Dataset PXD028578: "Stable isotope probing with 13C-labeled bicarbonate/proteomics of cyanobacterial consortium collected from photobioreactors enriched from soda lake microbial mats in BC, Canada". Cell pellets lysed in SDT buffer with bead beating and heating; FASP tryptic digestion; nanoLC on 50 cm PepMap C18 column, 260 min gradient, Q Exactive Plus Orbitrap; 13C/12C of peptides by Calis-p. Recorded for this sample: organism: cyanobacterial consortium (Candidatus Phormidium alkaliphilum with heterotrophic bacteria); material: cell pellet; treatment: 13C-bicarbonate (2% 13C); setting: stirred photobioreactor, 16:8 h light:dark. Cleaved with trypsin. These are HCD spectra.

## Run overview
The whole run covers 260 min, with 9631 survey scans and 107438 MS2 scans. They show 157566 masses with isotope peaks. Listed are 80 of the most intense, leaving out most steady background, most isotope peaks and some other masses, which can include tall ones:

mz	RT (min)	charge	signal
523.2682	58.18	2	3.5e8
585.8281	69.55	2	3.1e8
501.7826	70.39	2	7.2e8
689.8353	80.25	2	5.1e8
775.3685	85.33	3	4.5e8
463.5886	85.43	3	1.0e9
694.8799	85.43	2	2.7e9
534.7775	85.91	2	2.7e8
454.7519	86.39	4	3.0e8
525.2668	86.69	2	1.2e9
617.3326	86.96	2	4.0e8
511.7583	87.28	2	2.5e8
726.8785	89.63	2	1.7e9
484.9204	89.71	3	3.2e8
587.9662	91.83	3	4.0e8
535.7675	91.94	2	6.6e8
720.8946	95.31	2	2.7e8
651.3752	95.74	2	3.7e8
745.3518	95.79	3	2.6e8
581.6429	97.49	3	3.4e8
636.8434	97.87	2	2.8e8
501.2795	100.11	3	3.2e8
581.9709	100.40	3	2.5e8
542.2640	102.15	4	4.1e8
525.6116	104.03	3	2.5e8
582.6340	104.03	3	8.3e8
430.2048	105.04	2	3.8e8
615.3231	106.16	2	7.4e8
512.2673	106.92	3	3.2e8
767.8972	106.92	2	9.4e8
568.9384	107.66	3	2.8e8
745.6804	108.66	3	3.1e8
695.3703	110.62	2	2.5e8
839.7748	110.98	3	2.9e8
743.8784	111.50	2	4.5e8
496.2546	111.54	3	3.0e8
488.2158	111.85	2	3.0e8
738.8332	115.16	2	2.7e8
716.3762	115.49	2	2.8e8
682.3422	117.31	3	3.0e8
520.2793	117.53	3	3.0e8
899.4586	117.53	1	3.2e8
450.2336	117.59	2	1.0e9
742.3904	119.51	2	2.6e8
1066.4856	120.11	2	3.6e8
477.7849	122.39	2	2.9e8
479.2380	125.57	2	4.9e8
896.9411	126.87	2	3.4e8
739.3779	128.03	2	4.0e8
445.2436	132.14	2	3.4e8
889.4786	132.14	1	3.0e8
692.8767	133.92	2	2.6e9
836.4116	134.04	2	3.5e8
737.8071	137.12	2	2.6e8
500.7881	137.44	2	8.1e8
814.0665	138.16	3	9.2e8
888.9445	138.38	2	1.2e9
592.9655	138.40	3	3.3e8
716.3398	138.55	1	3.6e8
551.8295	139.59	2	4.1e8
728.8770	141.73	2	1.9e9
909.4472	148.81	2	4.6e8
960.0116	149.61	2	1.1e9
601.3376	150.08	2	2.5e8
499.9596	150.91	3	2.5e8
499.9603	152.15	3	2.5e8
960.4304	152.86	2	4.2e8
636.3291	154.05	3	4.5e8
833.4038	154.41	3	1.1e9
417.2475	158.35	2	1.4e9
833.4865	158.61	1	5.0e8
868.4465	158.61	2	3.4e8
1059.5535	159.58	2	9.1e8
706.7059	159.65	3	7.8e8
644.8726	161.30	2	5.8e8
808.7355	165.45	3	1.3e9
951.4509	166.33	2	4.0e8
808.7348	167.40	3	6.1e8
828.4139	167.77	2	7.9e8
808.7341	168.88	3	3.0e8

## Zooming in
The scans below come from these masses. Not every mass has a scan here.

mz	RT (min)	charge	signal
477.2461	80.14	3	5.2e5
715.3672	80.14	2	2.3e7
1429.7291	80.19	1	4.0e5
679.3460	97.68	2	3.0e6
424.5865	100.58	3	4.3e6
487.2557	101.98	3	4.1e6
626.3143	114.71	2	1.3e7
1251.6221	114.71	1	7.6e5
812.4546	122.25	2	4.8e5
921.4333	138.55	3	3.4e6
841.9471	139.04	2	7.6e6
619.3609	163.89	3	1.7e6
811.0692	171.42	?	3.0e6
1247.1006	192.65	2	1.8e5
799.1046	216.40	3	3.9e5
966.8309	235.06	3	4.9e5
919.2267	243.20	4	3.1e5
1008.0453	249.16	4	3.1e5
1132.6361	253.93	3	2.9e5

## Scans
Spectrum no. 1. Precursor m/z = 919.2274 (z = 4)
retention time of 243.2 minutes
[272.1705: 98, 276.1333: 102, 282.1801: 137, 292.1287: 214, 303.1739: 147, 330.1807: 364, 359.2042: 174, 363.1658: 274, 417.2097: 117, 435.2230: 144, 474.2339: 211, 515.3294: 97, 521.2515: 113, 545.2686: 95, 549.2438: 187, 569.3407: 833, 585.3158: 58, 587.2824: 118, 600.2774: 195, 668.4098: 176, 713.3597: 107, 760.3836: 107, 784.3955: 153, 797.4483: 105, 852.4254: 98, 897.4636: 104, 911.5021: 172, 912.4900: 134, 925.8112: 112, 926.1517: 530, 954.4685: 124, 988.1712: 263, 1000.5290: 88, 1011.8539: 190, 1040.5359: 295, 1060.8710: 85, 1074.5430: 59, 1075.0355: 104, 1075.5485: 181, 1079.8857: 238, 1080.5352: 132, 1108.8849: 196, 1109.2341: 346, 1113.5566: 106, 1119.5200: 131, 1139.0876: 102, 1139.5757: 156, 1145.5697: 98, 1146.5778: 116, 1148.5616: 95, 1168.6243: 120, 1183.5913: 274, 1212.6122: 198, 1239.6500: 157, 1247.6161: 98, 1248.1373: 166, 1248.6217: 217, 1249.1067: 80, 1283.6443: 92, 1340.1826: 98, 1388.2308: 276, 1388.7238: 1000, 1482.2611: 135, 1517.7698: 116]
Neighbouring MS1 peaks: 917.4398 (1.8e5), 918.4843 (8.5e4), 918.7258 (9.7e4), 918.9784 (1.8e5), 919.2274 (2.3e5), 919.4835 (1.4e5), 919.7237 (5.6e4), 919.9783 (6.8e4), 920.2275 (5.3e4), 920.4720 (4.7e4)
Ranking:
  FSLSGFAWPLAAFKEITTGEMFAKDNEIPISPR as its M+3 isotope (90%)
Marked peaks: 272.17 y2 | 276.13 int GFA | 282.18 int PLA | 292.13 int SGF | 330.18 b3-H2O | 359.20 y3 | 363.17 int SGFA | 417.21 b4-H2O | 435.22 b4 | 474.23 b5-H2O | 569.34 y5 | 852.43 y15++ | 925.81 y25+++ | 926.15 y25+++ iso1 | 1040.54 y9 | 1074.54 y19++ | 1075.04 y19++ iso1 | 1168.62 y10 | 1239.65 y11 | 1247.62 y22++ | 1248.62 b12 | 1388.23 y25++ | 1388.72 y25++ iso1 | 1517.77 y13

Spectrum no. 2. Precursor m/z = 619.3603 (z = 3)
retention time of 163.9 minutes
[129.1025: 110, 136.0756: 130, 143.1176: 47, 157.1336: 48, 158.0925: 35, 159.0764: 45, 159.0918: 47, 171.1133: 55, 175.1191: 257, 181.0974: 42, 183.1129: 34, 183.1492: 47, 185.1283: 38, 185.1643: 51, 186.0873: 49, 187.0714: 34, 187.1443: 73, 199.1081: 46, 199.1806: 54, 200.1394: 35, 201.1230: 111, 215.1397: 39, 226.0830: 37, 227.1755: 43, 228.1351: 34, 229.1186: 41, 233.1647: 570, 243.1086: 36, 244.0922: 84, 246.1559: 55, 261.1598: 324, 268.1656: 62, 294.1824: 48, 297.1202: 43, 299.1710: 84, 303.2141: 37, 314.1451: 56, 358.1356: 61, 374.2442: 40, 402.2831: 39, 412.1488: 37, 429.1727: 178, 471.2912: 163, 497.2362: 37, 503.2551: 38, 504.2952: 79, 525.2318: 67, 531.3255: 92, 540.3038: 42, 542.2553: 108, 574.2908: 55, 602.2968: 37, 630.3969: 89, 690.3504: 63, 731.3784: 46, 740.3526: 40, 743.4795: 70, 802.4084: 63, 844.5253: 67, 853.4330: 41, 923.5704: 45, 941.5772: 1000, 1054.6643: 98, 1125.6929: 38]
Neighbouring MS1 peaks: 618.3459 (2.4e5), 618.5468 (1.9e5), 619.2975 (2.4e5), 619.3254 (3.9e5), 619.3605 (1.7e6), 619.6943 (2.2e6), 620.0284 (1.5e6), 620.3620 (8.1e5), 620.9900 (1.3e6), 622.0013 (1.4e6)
Ranking:
  LFIDQNAIPTLVEVKR (99%)
Marked peaks: 157.13 int AI-CO | 158.09 y1-NH3 | 171.11 int PT-CO | 175.12 y1 | 181.10 int PT-H2O | 185.13 int AI | 186.09 int NA | 187.14 int TL-CO | 199.11 int PT | 201.12 int ID-CO | 215.14 int TL | 229.12 int ID | 233.16 a2 | 243.11 int QN | 244.09 int DQ | 261.16 b2 | 299.17 int NAI | 303.21 y2 | 314.15 int QNA | 358.14 int DQN | 374.24 b3 | 402.28 y3 | 429.17 int DQNA | 471.29 y8++ | 531.33 y4 | 540.30 int PTLVE | 630.40 y5 | 731.38 b6 | 743.48 y6 | 802.41 b7 | 844.53 y7 | 923.57 y8-H2O | 941.58 y8 | 1054.66 y9 | 1125.69 y10

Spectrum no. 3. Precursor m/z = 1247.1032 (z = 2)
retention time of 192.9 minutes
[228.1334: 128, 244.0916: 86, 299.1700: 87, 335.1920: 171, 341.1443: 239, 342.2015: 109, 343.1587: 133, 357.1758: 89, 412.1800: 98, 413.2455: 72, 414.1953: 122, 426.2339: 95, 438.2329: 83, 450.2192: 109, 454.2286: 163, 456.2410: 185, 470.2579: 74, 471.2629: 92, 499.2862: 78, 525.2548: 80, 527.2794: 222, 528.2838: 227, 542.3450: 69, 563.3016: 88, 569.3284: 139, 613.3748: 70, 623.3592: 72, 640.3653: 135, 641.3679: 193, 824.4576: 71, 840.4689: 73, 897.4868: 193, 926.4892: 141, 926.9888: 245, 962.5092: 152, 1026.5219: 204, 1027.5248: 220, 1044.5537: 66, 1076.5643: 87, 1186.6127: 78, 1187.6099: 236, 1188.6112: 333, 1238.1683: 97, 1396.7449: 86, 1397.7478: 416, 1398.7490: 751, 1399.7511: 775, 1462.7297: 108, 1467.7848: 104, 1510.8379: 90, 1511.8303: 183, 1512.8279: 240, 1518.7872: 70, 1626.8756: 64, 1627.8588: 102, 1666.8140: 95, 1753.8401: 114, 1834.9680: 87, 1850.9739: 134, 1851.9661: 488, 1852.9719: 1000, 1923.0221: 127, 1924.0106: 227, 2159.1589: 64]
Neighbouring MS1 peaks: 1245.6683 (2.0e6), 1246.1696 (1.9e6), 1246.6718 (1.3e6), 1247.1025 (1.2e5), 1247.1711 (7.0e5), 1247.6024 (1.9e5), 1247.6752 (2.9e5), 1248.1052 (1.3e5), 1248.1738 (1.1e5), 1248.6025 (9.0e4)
Ranking:
  TYTGGFLSGFSETTFGPNLNVQR (90%)
Marked peaks: 840.47 y7 | 897.49 y8 | 1027.52 y9-NH3 | 1044.55 y9 | 1462.73 y13 | 1666.81 y15 | 1753.84 y16

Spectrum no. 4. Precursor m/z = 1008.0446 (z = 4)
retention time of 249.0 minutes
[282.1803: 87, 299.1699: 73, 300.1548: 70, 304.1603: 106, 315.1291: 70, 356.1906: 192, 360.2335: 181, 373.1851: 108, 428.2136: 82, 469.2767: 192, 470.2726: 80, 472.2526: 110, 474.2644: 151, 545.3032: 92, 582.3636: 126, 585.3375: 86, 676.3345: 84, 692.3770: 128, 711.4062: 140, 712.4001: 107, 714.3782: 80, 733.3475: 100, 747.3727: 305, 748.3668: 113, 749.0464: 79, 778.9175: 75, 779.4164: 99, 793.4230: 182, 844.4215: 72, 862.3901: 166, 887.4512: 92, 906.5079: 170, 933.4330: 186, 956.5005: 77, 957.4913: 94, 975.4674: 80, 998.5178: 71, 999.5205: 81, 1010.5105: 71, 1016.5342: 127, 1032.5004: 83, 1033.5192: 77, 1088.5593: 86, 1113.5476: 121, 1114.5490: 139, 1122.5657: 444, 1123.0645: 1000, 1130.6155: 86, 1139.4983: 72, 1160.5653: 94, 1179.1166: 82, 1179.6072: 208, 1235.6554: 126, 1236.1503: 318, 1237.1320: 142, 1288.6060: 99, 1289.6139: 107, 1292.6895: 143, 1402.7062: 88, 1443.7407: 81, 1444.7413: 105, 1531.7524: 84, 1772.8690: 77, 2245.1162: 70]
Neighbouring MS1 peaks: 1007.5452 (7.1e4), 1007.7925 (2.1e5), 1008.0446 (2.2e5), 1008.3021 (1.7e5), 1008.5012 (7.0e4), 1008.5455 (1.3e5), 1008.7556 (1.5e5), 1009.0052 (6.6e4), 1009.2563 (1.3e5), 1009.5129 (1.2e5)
Ranking:
  IQNLLETGFLEGQILIPQFVLEELQQVADASNDGKR as its M+3 isotope (65%)
  IQNLLETGFLEGQILIPQFVLEELQ[Deamidated]QVADASNDGKR as its M+2 isotope (15%)
  IQNLLETGFLEGQILIPQ[Deamidated]FVLEELQQVADASNDGKR as its M+2 isotope (5%)
Deamidation and a 13C precursor both add about 1 Da.
Marked peaks for the leading candidate: 299.17 int GQI | 300.15 int LEG | 315.13 int EGQ | 356.19 b3 | 360.23 y3 | 373.19 int PQF | 428.21 int LEGQ | 469.28 b4 | 472.25 int PQFV | 582.36 b5 | 585.34 int PQFVL | 676.33 y6 | 711.41 b6 | 714.38 int PQFVLE | 747.37 y7 | 862.39 y8 | 933.43 y9 | 998.52 b9-H2O | 999.52 b9-NH3 | 1016.53 b9 | 1032.50 y10 | 1113.55 y20-H2O++ | 1122.57 y20++ | 1123.06 y20++ iso1 | 1160.57 y11 | 1179.12 y21++ | 1235.66 y22++ | 1236.15 y22++ iso1 | 1288.61 y12 | 1289.61 y12 iso1 | 1443.74 b13 | 1444.74 b13 iso1 | 1772.87 y16

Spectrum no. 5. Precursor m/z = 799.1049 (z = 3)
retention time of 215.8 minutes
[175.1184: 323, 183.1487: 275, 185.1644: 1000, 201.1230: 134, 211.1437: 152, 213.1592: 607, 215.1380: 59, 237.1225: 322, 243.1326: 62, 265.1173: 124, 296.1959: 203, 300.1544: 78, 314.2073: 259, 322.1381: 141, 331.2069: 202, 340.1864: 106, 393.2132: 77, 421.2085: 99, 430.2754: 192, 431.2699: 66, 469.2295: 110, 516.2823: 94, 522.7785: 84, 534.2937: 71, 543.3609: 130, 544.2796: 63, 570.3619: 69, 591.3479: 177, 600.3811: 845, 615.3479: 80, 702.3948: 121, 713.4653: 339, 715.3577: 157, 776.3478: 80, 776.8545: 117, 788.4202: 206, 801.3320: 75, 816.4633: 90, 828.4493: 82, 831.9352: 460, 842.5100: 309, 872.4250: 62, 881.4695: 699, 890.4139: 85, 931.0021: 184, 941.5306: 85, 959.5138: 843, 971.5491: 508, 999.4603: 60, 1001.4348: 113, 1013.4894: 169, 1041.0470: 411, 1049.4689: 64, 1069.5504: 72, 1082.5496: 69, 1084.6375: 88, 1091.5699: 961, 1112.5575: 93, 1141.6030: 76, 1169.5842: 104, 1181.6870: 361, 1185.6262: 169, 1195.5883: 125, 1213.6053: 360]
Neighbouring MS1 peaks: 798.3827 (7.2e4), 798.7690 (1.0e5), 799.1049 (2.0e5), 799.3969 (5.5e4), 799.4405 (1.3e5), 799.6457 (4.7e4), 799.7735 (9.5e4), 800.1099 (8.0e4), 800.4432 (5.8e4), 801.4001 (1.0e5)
Ranking:
  LITYSVAAGDTTPIQEIGIVGVR and a sodium ion in place of a proton (+21.982 Da), position not fixed by the fragments (40%)
Marked peaks: 175.12 y1 | 331.21 y3 | 430.28 y4 | 543.36 y5 | 600.38 y6 | 713.47 y7 | 842.51 y8 | 1013.49 b10 | 1141.60 y22++

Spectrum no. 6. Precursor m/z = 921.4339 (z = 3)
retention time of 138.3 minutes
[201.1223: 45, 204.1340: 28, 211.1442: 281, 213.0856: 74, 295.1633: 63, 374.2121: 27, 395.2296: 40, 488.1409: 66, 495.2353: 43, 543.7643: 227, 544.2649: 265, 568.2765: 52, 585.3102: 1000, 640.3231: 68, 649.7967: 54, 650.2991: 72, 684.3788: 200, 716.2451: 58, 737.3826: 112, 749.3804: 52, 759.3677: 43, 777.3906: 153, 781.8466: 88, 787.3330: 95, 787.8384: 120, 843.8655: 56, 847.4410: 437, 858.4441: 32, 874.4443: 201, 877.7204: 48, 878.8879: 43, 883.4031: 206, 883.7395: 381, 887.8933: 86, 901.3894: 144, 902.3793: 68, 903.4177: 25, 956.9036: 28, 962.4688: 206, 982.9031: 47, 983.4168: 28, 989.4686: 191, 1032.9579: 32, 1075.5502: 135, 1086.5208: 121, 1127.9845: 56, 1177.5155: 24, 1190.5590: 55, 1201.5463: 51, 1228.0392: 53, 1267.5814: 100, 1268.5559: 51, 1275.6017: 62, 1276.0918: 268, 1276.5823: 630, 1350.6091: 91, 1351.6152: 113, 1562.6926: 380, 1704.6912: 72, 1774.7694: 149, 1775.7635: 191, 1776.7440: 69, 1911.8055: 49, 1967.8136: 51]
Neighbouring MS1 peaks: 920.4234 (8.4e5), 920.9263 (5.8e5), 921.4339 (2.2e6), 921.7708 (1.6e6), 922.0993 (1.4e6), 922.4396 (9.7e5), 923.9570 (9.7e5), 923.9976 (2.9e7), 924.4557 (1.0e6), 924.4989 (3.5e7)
Ranking:
  IPPTVN[Deamidated]LDHPDPDC[Carbamidomethyl]DLDYVPNQAR (90%)
Marked peaks: 201.12 int TV | 211.14 b2 | 213.09 int PD | 374.21 y3 | 395.23 int PPTV | 488.14 int DPDC[Carbamidomethyl] | 568.28 y5-NH3 | 585.31 y5 | 640.32 b12-H2O++ | 684.38 y6 | 781.85 y13++ | 847.44 y7 | 878.89 y15-H2O++ | 883.74 y23+++ | 887.89 y15++ | 962.47 y8 | 1075.55 y9 | 1127.98 y19++ | 1177.52 y20++ | 1228.04 y21++ | 1276.58 y22++ | 1350.61 y11 | 1351.62 y11 iso1 | 1562.69 y13 | 1774.77 y15 | 1775.76 y15 iso1

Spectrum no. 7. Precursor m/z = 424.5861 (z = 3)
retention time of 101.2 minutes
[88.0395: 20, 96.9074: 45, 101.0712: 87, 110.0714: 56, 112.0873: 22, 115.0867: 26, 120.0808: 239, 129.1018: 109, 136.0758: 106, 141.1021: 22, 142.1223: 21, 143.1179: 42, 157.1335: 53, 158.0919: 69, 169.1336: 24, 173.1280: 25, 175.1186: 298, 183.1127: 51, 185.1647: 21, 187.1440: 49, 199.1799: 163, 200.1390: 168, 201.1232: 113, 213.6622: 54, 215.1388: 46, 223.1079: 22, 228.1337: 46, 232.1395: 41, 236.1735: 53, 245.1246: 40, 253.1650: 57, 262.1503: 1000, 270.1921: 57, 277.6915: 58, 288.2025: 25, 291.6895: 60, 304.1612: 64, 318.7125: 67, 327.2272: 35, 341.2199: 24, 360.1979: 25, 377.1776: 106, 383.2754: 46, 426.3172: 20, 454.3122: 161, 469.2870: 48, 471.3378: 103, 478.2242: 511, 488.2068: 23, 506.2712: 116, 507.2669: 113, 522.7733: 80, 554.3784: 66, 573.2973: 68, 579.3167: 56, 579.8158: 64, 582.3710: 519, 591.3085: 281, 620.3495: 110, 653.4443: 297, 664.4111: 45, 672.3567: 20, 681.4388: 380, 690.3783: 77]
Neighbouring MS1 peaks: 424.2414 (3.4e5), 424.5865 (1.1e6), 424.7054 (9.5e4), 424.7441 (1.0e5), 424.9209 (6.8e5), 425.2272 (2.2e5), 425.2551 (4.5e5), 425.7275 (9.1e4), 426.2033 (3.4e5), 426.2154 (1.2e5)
Ranking:
  LRIAQVLTDSR (99%)
Marked peaks: 88.04 D immonium | 101.07 Q immonium | 112.09 R-NH3 immonium | 158.09 y1-NH3 | 175.12 y1 | 187.14 int LT-CO | 200.14 int QV-CO | 215.14 int LT | 228.13 int QV | 245.12 y2-NH3 | 253.17 b2-NH3 | 262.15 y2 | 270.19 b2 | 291.69 b5++ | 341.22 b6++ | 377.18 y3 | 383.28 b3 | 426.32 a4 | 454.31 b4 | 469.29 int RIAQ | 478.22 y4 | 554.38 a5 | 573.30 y5-H2O | 582.37 b5 | 591.31 y5 | 653.44 a6 | 664.41 b6-NH3 | 681.44 b6 | 690.38 y6

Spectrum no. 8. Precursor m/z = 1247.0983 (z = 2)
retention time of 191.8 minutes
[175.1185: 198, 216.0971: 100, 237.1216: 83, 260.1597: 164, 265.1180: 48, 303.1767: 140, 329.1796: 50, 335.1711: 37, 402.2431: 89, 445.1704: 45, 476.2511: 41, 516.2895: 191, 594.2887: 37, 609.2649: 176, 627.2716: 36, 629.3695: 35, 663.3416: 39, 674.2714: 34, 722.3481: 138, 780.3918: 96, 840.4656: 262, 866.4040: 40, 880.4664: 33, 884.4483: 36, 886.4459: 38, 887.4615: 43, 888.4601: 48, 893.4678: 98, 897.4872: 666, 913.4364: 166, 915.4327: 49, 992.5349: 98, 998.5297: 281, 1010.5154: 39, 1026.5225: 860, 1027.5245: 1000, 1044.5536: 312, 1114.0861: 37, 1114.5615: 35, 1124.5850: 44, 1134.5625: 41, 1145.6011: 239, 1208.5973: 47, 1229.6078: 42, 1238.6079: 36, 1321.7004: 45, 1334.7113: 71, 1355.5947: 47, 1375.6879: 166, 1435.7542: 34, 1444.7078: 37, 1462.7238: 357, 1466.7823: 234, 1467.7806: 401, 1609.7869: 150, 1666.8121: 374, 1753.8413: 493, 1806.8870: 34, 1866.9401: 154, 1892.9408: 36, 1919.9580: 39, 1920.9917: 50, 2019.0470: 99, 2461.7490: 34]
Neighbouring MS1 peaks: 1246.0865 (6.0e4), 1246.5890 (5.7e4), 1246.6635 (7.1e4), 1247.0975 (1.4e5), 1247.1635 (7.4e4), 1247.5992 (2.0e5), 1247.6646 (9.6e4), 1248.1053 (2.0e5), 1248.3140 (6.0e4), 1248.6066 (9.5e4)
Same precursor as scan 3. Shared peaks include scan 3's y7, y8, y9, y13, y15 and y16.
Ranking:
  TYTGGFLSGFSETTFGPNLNVQR (90%)
Marked peaks: 175.12 y1 | 216.10 int TGG | 237.12 a2 | 265.12 b2 | 303.18 y2 | 402.24 y3 | 516.29 y4 | 609.26 b6-H2O | 627.27 b6 | 629.37 y5 | 722.35 b7-H2O | 840.47 y7 | 866.40 b9-H2O | 880.47 y8-NH3 | 897.49 y8 | 1027.52 y9-NH3 | 1044.55 y9 | 1145.60 y10 | 1375.69 y12 | 1444.71 y13-H2O | 1462.72 y13 | 1609.79 y14 | 1666.81 y15 | 1753.84 y16 | 1866.94 y17

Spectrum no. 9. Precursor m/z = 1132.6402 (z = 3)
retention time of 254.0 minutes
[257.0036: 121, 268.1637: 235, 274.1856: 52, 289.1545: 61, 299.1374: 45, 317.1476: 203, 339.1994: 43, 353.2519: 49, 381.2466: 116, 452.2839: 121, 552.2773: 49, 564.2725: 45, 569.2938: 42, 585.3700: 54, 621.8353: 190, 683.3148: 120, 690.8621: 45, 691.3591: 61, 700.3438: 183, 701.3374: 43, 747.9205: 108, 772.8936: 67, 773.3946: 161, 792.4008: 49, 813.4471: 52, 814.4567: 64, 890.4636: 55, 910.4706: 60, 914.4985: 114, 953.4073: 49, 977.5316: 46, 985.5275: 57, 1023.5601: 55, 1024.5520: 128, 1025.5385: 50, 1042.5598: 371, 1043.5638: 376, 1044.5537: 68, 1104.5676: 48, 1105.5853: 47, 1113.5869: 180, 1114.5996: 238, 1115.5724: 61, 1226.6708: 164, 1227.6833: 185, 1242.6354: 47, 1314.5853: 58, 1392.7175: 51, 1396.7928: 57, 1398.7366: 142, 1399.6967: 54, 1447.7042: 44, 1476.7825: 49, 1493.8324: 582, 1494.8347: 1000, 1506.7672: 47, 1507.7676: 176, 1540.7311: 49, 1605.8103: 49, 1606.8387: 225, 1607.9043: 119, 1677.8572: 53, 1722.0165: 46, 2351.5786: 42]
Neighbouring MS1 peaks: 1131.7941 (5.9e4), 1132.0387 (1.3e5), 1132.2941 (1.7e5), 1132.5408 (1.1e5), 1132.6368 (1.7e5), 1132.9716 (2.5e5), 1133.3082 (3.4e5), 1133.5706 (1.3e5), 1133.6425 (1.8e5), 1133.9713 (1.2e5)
Ranking:
  LNQGGVMPIIFASSFLILPGIIAGATNNPTLVR as its M+1 isotope (90%)
Marked peaks: 268.16 int LPG | 274.19 y2 | 381.25 int ILPG | 452.28 int PGIIA | 552.28 b6-NH3 | 569.29 b6 | 585.37 y5 | 683.31 b7-NH3 | 700.34 b7 | 813.45 y7 | 814.46 y7 iso1 | 910.47 b9 | 914.50 y8 | 985.53 y9 | 1023.56 b10 | 1024.55 y10-H2O | 1025.54 y10-NH3 | 1042.56 y10 | 1043.56 y10 iso1 | 1113.59 y11 | 1114.60 y11 iso1 | 1226.67 y12 | 1227.68 y12 iso1 | 1396.79 y14 | 1476.78 y15-NH3 | 1493.83 y15 | 1494.83 y15 iso1

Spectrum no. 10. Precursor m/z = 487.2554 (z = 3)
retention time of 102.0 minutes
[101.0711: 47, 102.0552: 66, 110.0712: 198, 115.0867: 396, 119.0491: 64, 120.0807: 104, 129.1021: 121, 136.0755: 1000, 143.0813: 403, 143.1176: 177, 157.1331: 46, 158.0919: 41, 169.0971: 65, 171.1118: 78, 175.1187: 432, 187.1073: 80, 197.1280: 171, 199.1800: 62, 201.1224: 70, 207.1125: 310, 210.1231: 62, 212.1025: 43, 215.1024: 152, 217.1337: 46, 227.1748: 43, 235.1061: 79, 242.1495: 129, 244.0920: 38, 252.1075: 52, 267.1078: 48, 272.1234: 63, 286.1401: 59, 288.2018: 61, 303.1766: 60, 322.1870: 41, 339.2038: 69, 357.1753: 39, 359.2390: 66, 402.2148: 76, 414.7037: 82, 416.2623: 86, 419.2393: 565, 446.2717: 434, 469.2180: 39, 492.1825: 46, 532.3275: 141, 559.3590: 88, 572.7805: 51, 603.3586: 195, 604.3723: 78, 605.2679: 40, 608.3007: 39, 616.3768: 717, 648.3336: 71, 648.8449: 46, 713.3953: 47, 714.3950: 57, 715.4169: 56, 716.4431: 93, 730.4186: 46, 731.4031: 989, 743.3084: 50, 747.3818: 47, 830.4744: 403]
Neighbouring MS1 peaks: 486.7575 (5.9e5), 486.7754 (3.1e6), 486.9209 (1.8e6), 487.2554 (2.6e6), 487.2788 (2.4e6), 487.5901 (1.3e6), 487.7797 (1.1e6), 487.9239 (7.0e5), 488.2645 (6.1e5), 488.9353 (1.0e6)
Ranking:
  YAQEHNLAIPFR as its M+1 isotope (99%)
Marked peaks: 101.07 Q immonium | 102.06 E immonium | 110.07 H immonium | 120.08 F immonium | 136.08 Y immonium | 158.09 y1-NH3 | 175.12 y1 | 207.11 a2 | 210.12 y3++ | 235.11 b2 | 322.19 y2 | 402.21 y3-NH3 | 419.24 y3 | 532.33 y4 | 603.36 y5 | 716.44 y6 | 743.31 b6

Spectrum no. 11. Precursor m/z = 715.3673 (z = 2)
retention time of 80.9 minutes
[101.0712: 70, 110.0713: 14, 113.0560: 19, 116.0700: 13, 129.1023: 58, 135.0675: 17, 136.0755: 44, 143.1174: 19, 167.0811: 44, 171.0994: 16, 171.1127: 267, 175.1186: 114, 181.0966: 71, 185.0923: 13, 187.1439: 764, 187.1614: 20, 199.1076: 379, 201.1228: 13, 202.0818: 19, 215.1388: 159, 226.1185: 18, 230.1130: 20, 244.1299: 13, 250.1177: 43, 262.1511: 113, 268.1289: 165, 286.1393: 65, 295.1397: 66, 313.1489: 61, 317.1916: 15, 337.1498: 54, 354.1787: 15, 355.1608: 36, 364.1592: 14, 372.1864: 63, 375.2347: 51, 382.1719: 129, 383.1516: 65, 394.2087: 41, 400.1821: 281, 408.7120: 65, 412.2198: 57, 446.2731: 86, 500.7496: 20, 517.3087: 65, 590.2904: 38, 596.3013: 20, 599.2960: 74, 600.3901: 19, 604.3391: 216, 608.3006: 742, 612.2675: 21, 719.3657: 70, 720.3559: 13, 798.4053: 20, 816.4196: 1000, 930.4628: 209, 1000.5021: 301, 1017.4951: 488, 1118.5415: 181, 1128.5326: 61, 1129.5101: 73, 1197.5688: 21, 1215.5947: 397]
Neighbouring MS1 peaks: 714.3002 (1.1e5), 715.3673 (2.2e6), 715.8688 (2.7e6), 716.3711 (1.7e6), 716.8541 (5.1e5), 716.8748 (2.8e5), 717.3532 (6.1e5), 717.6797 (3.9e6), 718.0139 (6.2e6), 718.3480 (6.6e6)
Ranking:
  TLPTSNPDSAAISR (99%)
Marked peaks: 171.11 int PT-CO | 175.12 y1 | 181.10 int PT-H2O | 187.14 a2 | 199.11 int PT | 201.12 int IS | 202.08 int SN | 215.14 b2 | 230.11 int SAA | 262.15 y2 | 268.13 int PTS-H2O | 286.14 int PTS | 375.23 y3 | 400.18 int PTSN | 408.71 y8++ | 446.27 y4 | 517.31 y5 | 596.30 b6-H2O | 599.30 y12-H2O++ | 604.34 y6 | 608.30 y12++ | 719.37 y7 | 798.41 y8-H2O | 816.42 y8 | 930.46 y9 | 1017.50 y10 | 1118.54 y11 | 1215.59 y12

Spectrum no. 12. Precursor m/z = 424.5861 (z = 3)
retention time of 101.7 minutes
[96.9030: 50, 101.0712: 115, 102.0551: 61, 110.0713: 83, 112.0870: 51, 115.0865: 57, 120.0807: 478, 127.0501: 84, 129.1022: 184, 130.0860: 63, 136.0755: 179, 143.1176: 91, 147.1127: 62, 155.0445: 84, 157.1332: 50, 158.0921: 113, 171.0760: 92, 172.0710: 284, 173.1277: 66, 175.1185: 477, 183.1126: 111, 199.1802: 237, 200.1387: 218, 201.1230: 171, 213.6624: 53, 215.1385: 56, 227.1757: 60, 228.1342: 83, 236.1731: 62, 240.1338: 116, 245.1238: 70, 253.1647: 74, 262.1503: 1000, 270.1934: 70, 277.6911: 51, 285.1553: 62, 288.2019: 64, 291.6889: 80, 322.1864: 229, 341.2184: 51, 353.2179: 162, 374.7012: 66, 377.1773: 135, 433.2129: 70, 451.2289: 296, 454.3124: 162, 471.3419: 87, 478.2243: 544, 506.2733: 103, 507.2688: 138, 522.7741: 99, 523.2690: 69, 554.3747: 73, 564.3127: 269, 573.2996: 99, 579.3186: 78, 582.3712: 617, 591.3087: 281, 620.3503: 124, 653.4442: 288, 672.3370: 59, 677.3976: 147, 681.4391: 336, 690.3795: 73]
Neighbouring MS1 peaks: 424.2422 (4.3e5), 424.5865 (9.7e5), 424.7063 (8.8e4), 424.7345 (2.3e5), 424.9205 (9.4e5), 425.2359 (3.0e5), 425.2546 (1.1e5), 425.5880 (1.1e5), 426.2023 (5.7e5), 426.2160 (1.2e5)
Same precursor as scan 7. Shared peaks include scan 7's b5++, b6, y1, y2, y3, y4, y5 and y6.
Ranking:
  LRIAQVLTDSR (99%)
Marked peaks: 101.07 Q immonium | 112.09 R-NH3 immonium | 158.09 y1-NH3 | 175.12 y1 | 200.14 int QV-CO | 215.14 int LT | 228.13 int QV | 245.12 y2-NH3 | 253.16 b2-NH3 | 262.15 y2 | 270.19 b2 | 291.69 b5++ | 341.22 int QVL | 377.18 y3 | 454.31 b4 | 478.22 y4 | 554.37 a5 | 573.30 y5-H2O | 582.37 b5 | 591.31 y5 | 653.44 a6 | 681.44 b6 | 690.38 y6

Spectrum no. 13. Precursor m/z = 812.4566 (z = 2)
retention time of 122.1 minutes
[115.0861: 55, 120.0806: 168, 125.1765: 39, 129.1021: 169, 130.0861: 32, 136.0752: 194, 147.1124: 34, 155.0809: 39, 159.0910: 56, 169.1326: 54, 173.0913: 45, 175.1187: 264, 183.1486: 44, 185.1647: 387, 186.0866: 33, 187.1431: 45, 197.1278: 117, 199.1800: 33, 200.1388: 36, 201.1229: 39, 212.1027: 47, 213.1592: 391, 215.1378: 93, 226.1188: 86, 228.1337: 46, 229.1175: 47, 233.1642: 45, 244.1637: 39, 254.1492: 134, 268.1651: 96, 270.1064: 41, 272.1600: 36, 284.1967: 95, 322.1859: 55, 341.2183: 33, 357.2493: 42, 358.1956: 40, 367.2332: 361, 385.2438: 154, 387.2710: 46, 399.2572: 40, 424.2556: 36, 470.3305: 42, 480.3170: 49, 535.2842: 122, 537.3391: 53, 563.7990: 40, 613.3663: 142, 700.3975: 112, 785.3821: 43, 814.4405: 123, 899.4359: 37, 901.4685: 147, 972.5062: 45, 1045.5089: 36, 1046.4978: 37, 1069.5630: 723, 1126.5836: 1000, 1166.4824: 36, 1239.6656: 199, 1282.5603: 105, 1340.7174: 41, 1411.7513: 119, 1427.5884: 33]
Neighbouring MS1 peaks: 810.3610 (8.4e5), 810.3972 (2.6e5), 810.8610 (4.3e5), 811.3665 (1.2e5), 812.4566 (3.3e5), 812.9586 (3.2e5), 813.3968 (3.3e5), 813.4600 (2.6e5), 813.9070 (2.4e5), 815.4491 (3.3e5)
Ranking: not identified

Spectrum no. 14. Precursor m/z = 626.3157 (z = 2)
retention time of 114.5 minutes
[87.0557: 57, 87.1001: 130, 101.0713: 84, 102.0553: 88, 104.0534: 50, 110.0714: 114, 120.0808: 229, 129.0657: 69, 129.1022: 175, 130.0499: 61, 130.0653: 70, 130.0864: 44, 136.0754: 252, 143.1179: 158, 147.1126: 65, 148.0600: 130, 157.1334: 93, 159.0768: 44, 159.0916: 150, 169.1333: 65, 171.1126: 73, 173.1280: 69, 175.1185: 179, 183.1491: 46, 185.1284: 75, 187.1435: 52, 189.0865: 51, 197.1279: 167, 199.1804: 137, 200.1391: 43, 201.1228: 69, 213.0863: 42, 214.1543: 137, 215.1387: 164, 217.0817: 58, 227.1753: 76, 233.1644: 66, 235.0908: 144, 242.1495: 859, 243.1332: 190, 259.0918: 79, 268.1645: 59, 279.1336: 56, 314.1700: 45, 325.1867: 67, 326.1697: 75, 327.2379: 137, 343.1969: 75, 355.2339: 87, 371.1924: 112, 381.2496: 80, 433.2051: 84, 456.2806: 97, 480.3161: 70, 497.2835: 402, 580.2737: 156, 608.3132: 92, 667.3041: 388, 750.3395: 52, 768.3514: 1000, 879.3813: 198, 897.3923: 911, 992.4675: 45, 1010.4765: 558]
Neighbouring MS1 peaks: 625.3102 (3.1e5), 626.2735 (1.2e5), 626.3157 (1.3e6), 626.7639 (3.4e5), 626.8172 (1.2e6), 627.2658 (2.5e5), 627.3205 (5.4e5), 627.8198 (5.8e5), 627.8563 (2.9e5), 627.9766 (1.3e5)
Ranking:
  AGILETSFREE (99%)
Marked peaks: 101.07 a2 | 102.06 E immonium | 120.08 F immonium | 129.07 b2 | 130.05 y1-H2O | 143.12 int GI-CO | 148.06 y1 | 171.11 int GI | 189.09 int TS | 199.18 int IL-CO | 214.15 a3 | 215.14 int LE-CO | 227.18 int IL | 242.15 b3 | 243.13 int LE | 259.09 y2-H2O | 327.24 a4 | 355.23 b4 | 433.21 y3 | 580.27 y4 | 667.30 y5 | 750.34 y6-H2O | 768.35 y6 | 879.38 y7-H2O | 897.39 y7 | 992.47 y8-H2O | 1010.48 y8

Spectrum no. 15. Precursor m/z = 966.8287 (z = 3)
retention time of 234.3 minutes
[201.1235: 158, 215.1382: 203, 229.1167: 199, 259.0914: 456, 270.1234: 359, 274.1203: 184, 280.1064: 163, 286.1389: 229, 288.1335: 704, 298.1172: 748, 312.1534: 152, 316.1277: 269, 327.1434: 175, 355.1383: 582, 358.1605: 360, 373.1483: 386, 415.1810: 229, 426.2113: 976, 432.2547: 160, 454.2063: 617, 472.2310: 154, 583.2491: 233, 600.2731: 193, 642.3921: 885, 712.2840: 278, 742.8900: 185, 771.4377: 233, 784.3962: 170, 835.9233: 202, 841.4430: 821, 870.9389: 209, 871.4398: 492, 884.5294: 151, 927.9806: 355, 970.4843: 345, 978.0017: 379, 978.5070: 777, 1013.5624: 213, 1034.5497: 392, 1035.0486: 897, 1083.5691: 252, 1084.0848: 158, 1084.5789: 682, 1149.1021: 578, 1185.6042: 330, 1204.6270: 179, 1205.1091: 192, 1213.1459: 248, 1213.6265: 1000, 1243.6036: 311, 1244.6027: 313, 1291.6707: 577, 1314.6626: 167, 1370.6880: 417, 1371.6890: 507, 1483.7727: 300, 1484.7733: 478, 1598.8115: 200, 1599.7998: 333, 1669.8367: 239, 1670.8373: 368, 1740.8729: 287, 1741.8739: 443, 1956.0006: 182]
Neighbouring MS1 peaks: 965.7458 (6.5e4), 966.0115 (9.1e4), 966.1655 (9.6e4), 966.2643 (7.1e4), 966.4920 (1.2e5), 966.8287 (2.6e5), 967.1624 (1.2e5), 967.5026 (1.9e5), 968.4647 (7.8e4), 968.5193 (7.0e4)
Ranking:
  EWGVEEVITLAADLGQ[Deamidated]GDELEPIREK as its M+1 isotope (65%)
  EWGVEEVITLAADLGQGDELEPIREK as its M+2 isotope (25%)
Deamidation and a 13C precursor both add about 1 Da.
Marked peaks for the leading candidate: 215.14 int IT | 288.13 a2 | 298.12 b2-H2O | 316.13 b2 | 355.14 b3-H2O | 358.16 int VEE | 373.15 b3 | 432.25 y3 | 454.21 b4-H2O | 472.23 b4 | 583.25 b5-H2O | 642.39 y5 | 742.89 y13++ | 771.44 y6 | 835.92 y15++ | 871.44 y16++ | 884.53 y7 | 927.98 y17++ | 978.51 y18++ | 1013.56 y8 | 1035.05 y19++ | 1084.58 y20++ | 1149.10 y21++ | 1185.60 y10 | 1204.63 y22-H2O++ | 1205.11 y22-NH3++ | 1213.63 y22++ | 1291.67 y24++ | 1314.66 y11 | 1371.69 y12 | 1484.77 y13 | 1599.80 y14 | 1670.84 y15 | 1741.87 y16 | 1956.00 y18

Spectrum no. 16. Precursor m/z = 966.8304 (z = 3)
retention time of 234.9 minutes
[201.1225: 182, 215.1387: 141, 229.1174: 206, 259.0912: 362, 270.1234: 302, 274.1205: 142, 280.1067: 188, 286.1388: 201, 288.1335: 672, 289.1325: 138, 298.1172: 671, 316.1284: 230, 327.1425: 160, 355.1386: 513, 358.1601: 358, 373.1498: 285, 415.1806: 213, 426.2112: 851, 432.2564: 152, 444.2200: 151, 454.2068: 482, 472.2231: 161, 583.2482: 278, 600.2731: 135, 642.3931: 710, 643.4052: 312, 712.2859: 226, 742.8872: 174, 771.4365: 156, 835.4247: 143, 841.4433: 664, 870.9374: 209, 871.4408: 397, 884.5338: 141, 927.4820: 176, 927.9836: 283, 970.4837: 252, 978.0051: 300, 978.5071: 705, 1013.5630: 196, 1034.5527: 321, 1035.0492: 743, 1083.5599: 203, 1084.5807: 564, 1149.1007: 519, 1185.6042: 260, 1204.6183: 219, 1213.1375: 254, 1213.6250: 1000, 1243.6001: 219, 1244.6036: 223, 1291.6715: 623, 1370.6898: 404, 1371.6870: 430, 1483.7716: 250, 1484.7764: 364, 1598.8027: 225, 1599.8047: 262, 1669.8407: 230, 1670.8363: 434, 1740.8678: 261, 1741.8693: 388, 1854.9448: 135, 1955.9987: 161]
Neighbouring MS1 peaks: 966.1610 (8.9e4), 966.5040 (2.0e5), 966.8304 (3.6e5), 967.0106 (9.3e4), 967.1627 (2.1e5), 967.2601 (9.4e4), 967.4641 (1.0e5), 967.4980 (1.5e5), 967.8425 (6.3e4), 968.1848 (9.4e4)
Ranking:
  EWGVEEVITLAADLGQGDELEPIREK as its M+2 isotope (55%)
  EWGVEEVITLAADLGQ[Deamidated]GDELEPIREK as its M+1 isotope (45%)
Deamidation and a 13C precursor both add about 1 Da.
Marked peaks for the leading candidate: 286.14 int GVE | 288.13 a2 | 298.12 b2-H2O | 316.13 b2 | 355.14 b3-H2O | 358.16 int VEE | 373.15 b3 | 415.18 int GVEE | 432.26 y3 | 454.21 b4-H2O | 472.22 b4 | 583.25 b5-H2O | 642.39 y5 | 712.29 b6-H2O | 771.44 y6 | 835.42 y15++ | 870.94 y16++ | 871.44 y16++ iso1 | 927.48 y17++ | 927.98 y17++ iso1 | 978.01 y18++ | 978.51 y18++ iso1 | 1013.56 y8 | 1034.55 y19++ | 1035.05 y19++ iso1 | 1185.60 y10 | 1204.62 y22-NH3++ | 1213.14 y22++ | 1370.69 y12 | 1371.69 y12 iso1 | 1483.77 y13 | 1484.78 y13 iso1 | 1598.80 y14 | 1599.80 y14 iso1 | 1669.84 y15 | 1670.84 y15 iso1 | 1740.87 y16 | 1741.87 y16 iso1

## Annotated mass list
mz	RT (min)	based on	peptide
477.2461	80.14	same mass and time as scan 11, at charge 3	TLPTSNPDSAAISR
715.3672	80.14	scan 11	TLPTSNPDSAAISR
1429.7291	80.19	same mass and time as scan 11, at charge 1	TLPTSNPDSAAISR
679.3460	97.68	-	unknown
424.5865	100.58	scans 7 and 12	LRIAQVLTDSR
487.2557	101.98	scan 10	YAQEHNLAIPFR as its M+1 isotope
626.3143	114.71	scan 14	AGILETSFREE
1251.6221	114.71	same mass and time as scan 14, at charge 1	AGILETSFREE
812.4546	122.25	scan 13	unknown
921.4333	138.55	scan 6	IPPTVN[Deamidated]LDHPDPDC[Carbamidomethyl]DLDYVPNQAR
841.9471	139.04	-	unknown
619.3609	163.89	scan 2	LFIDQNAIPTLVEVKR
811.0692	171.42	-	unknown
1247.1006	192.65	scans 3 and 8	TYTGGFLSGFSETTFGPNLNVQR
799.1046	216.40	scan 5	LITYSVAAGDTTPIQEIGIVGVR with a sodium ion in place of a proton (+21.982 Da); the site is not settled (only a guess)
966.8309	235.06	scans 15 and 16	EWGVEEVITLAADLGQ[Deamidated]GDELEPIREK as its M+1 isotope (uncertain)
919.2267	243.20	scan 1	FSLSGFAWPLAAFKEITTGEMFAKDNEIPISPR as its M+3 isotope
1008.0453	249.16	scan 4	IQNLLETGFLEGQILIPQFVLEELQQVADASNDGKR as its M+3 isotope (uncertain)
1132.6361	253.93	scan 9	LNQGGVMPIIFASSFLILPGIIAGATNNPTLVR as its M+1 isotope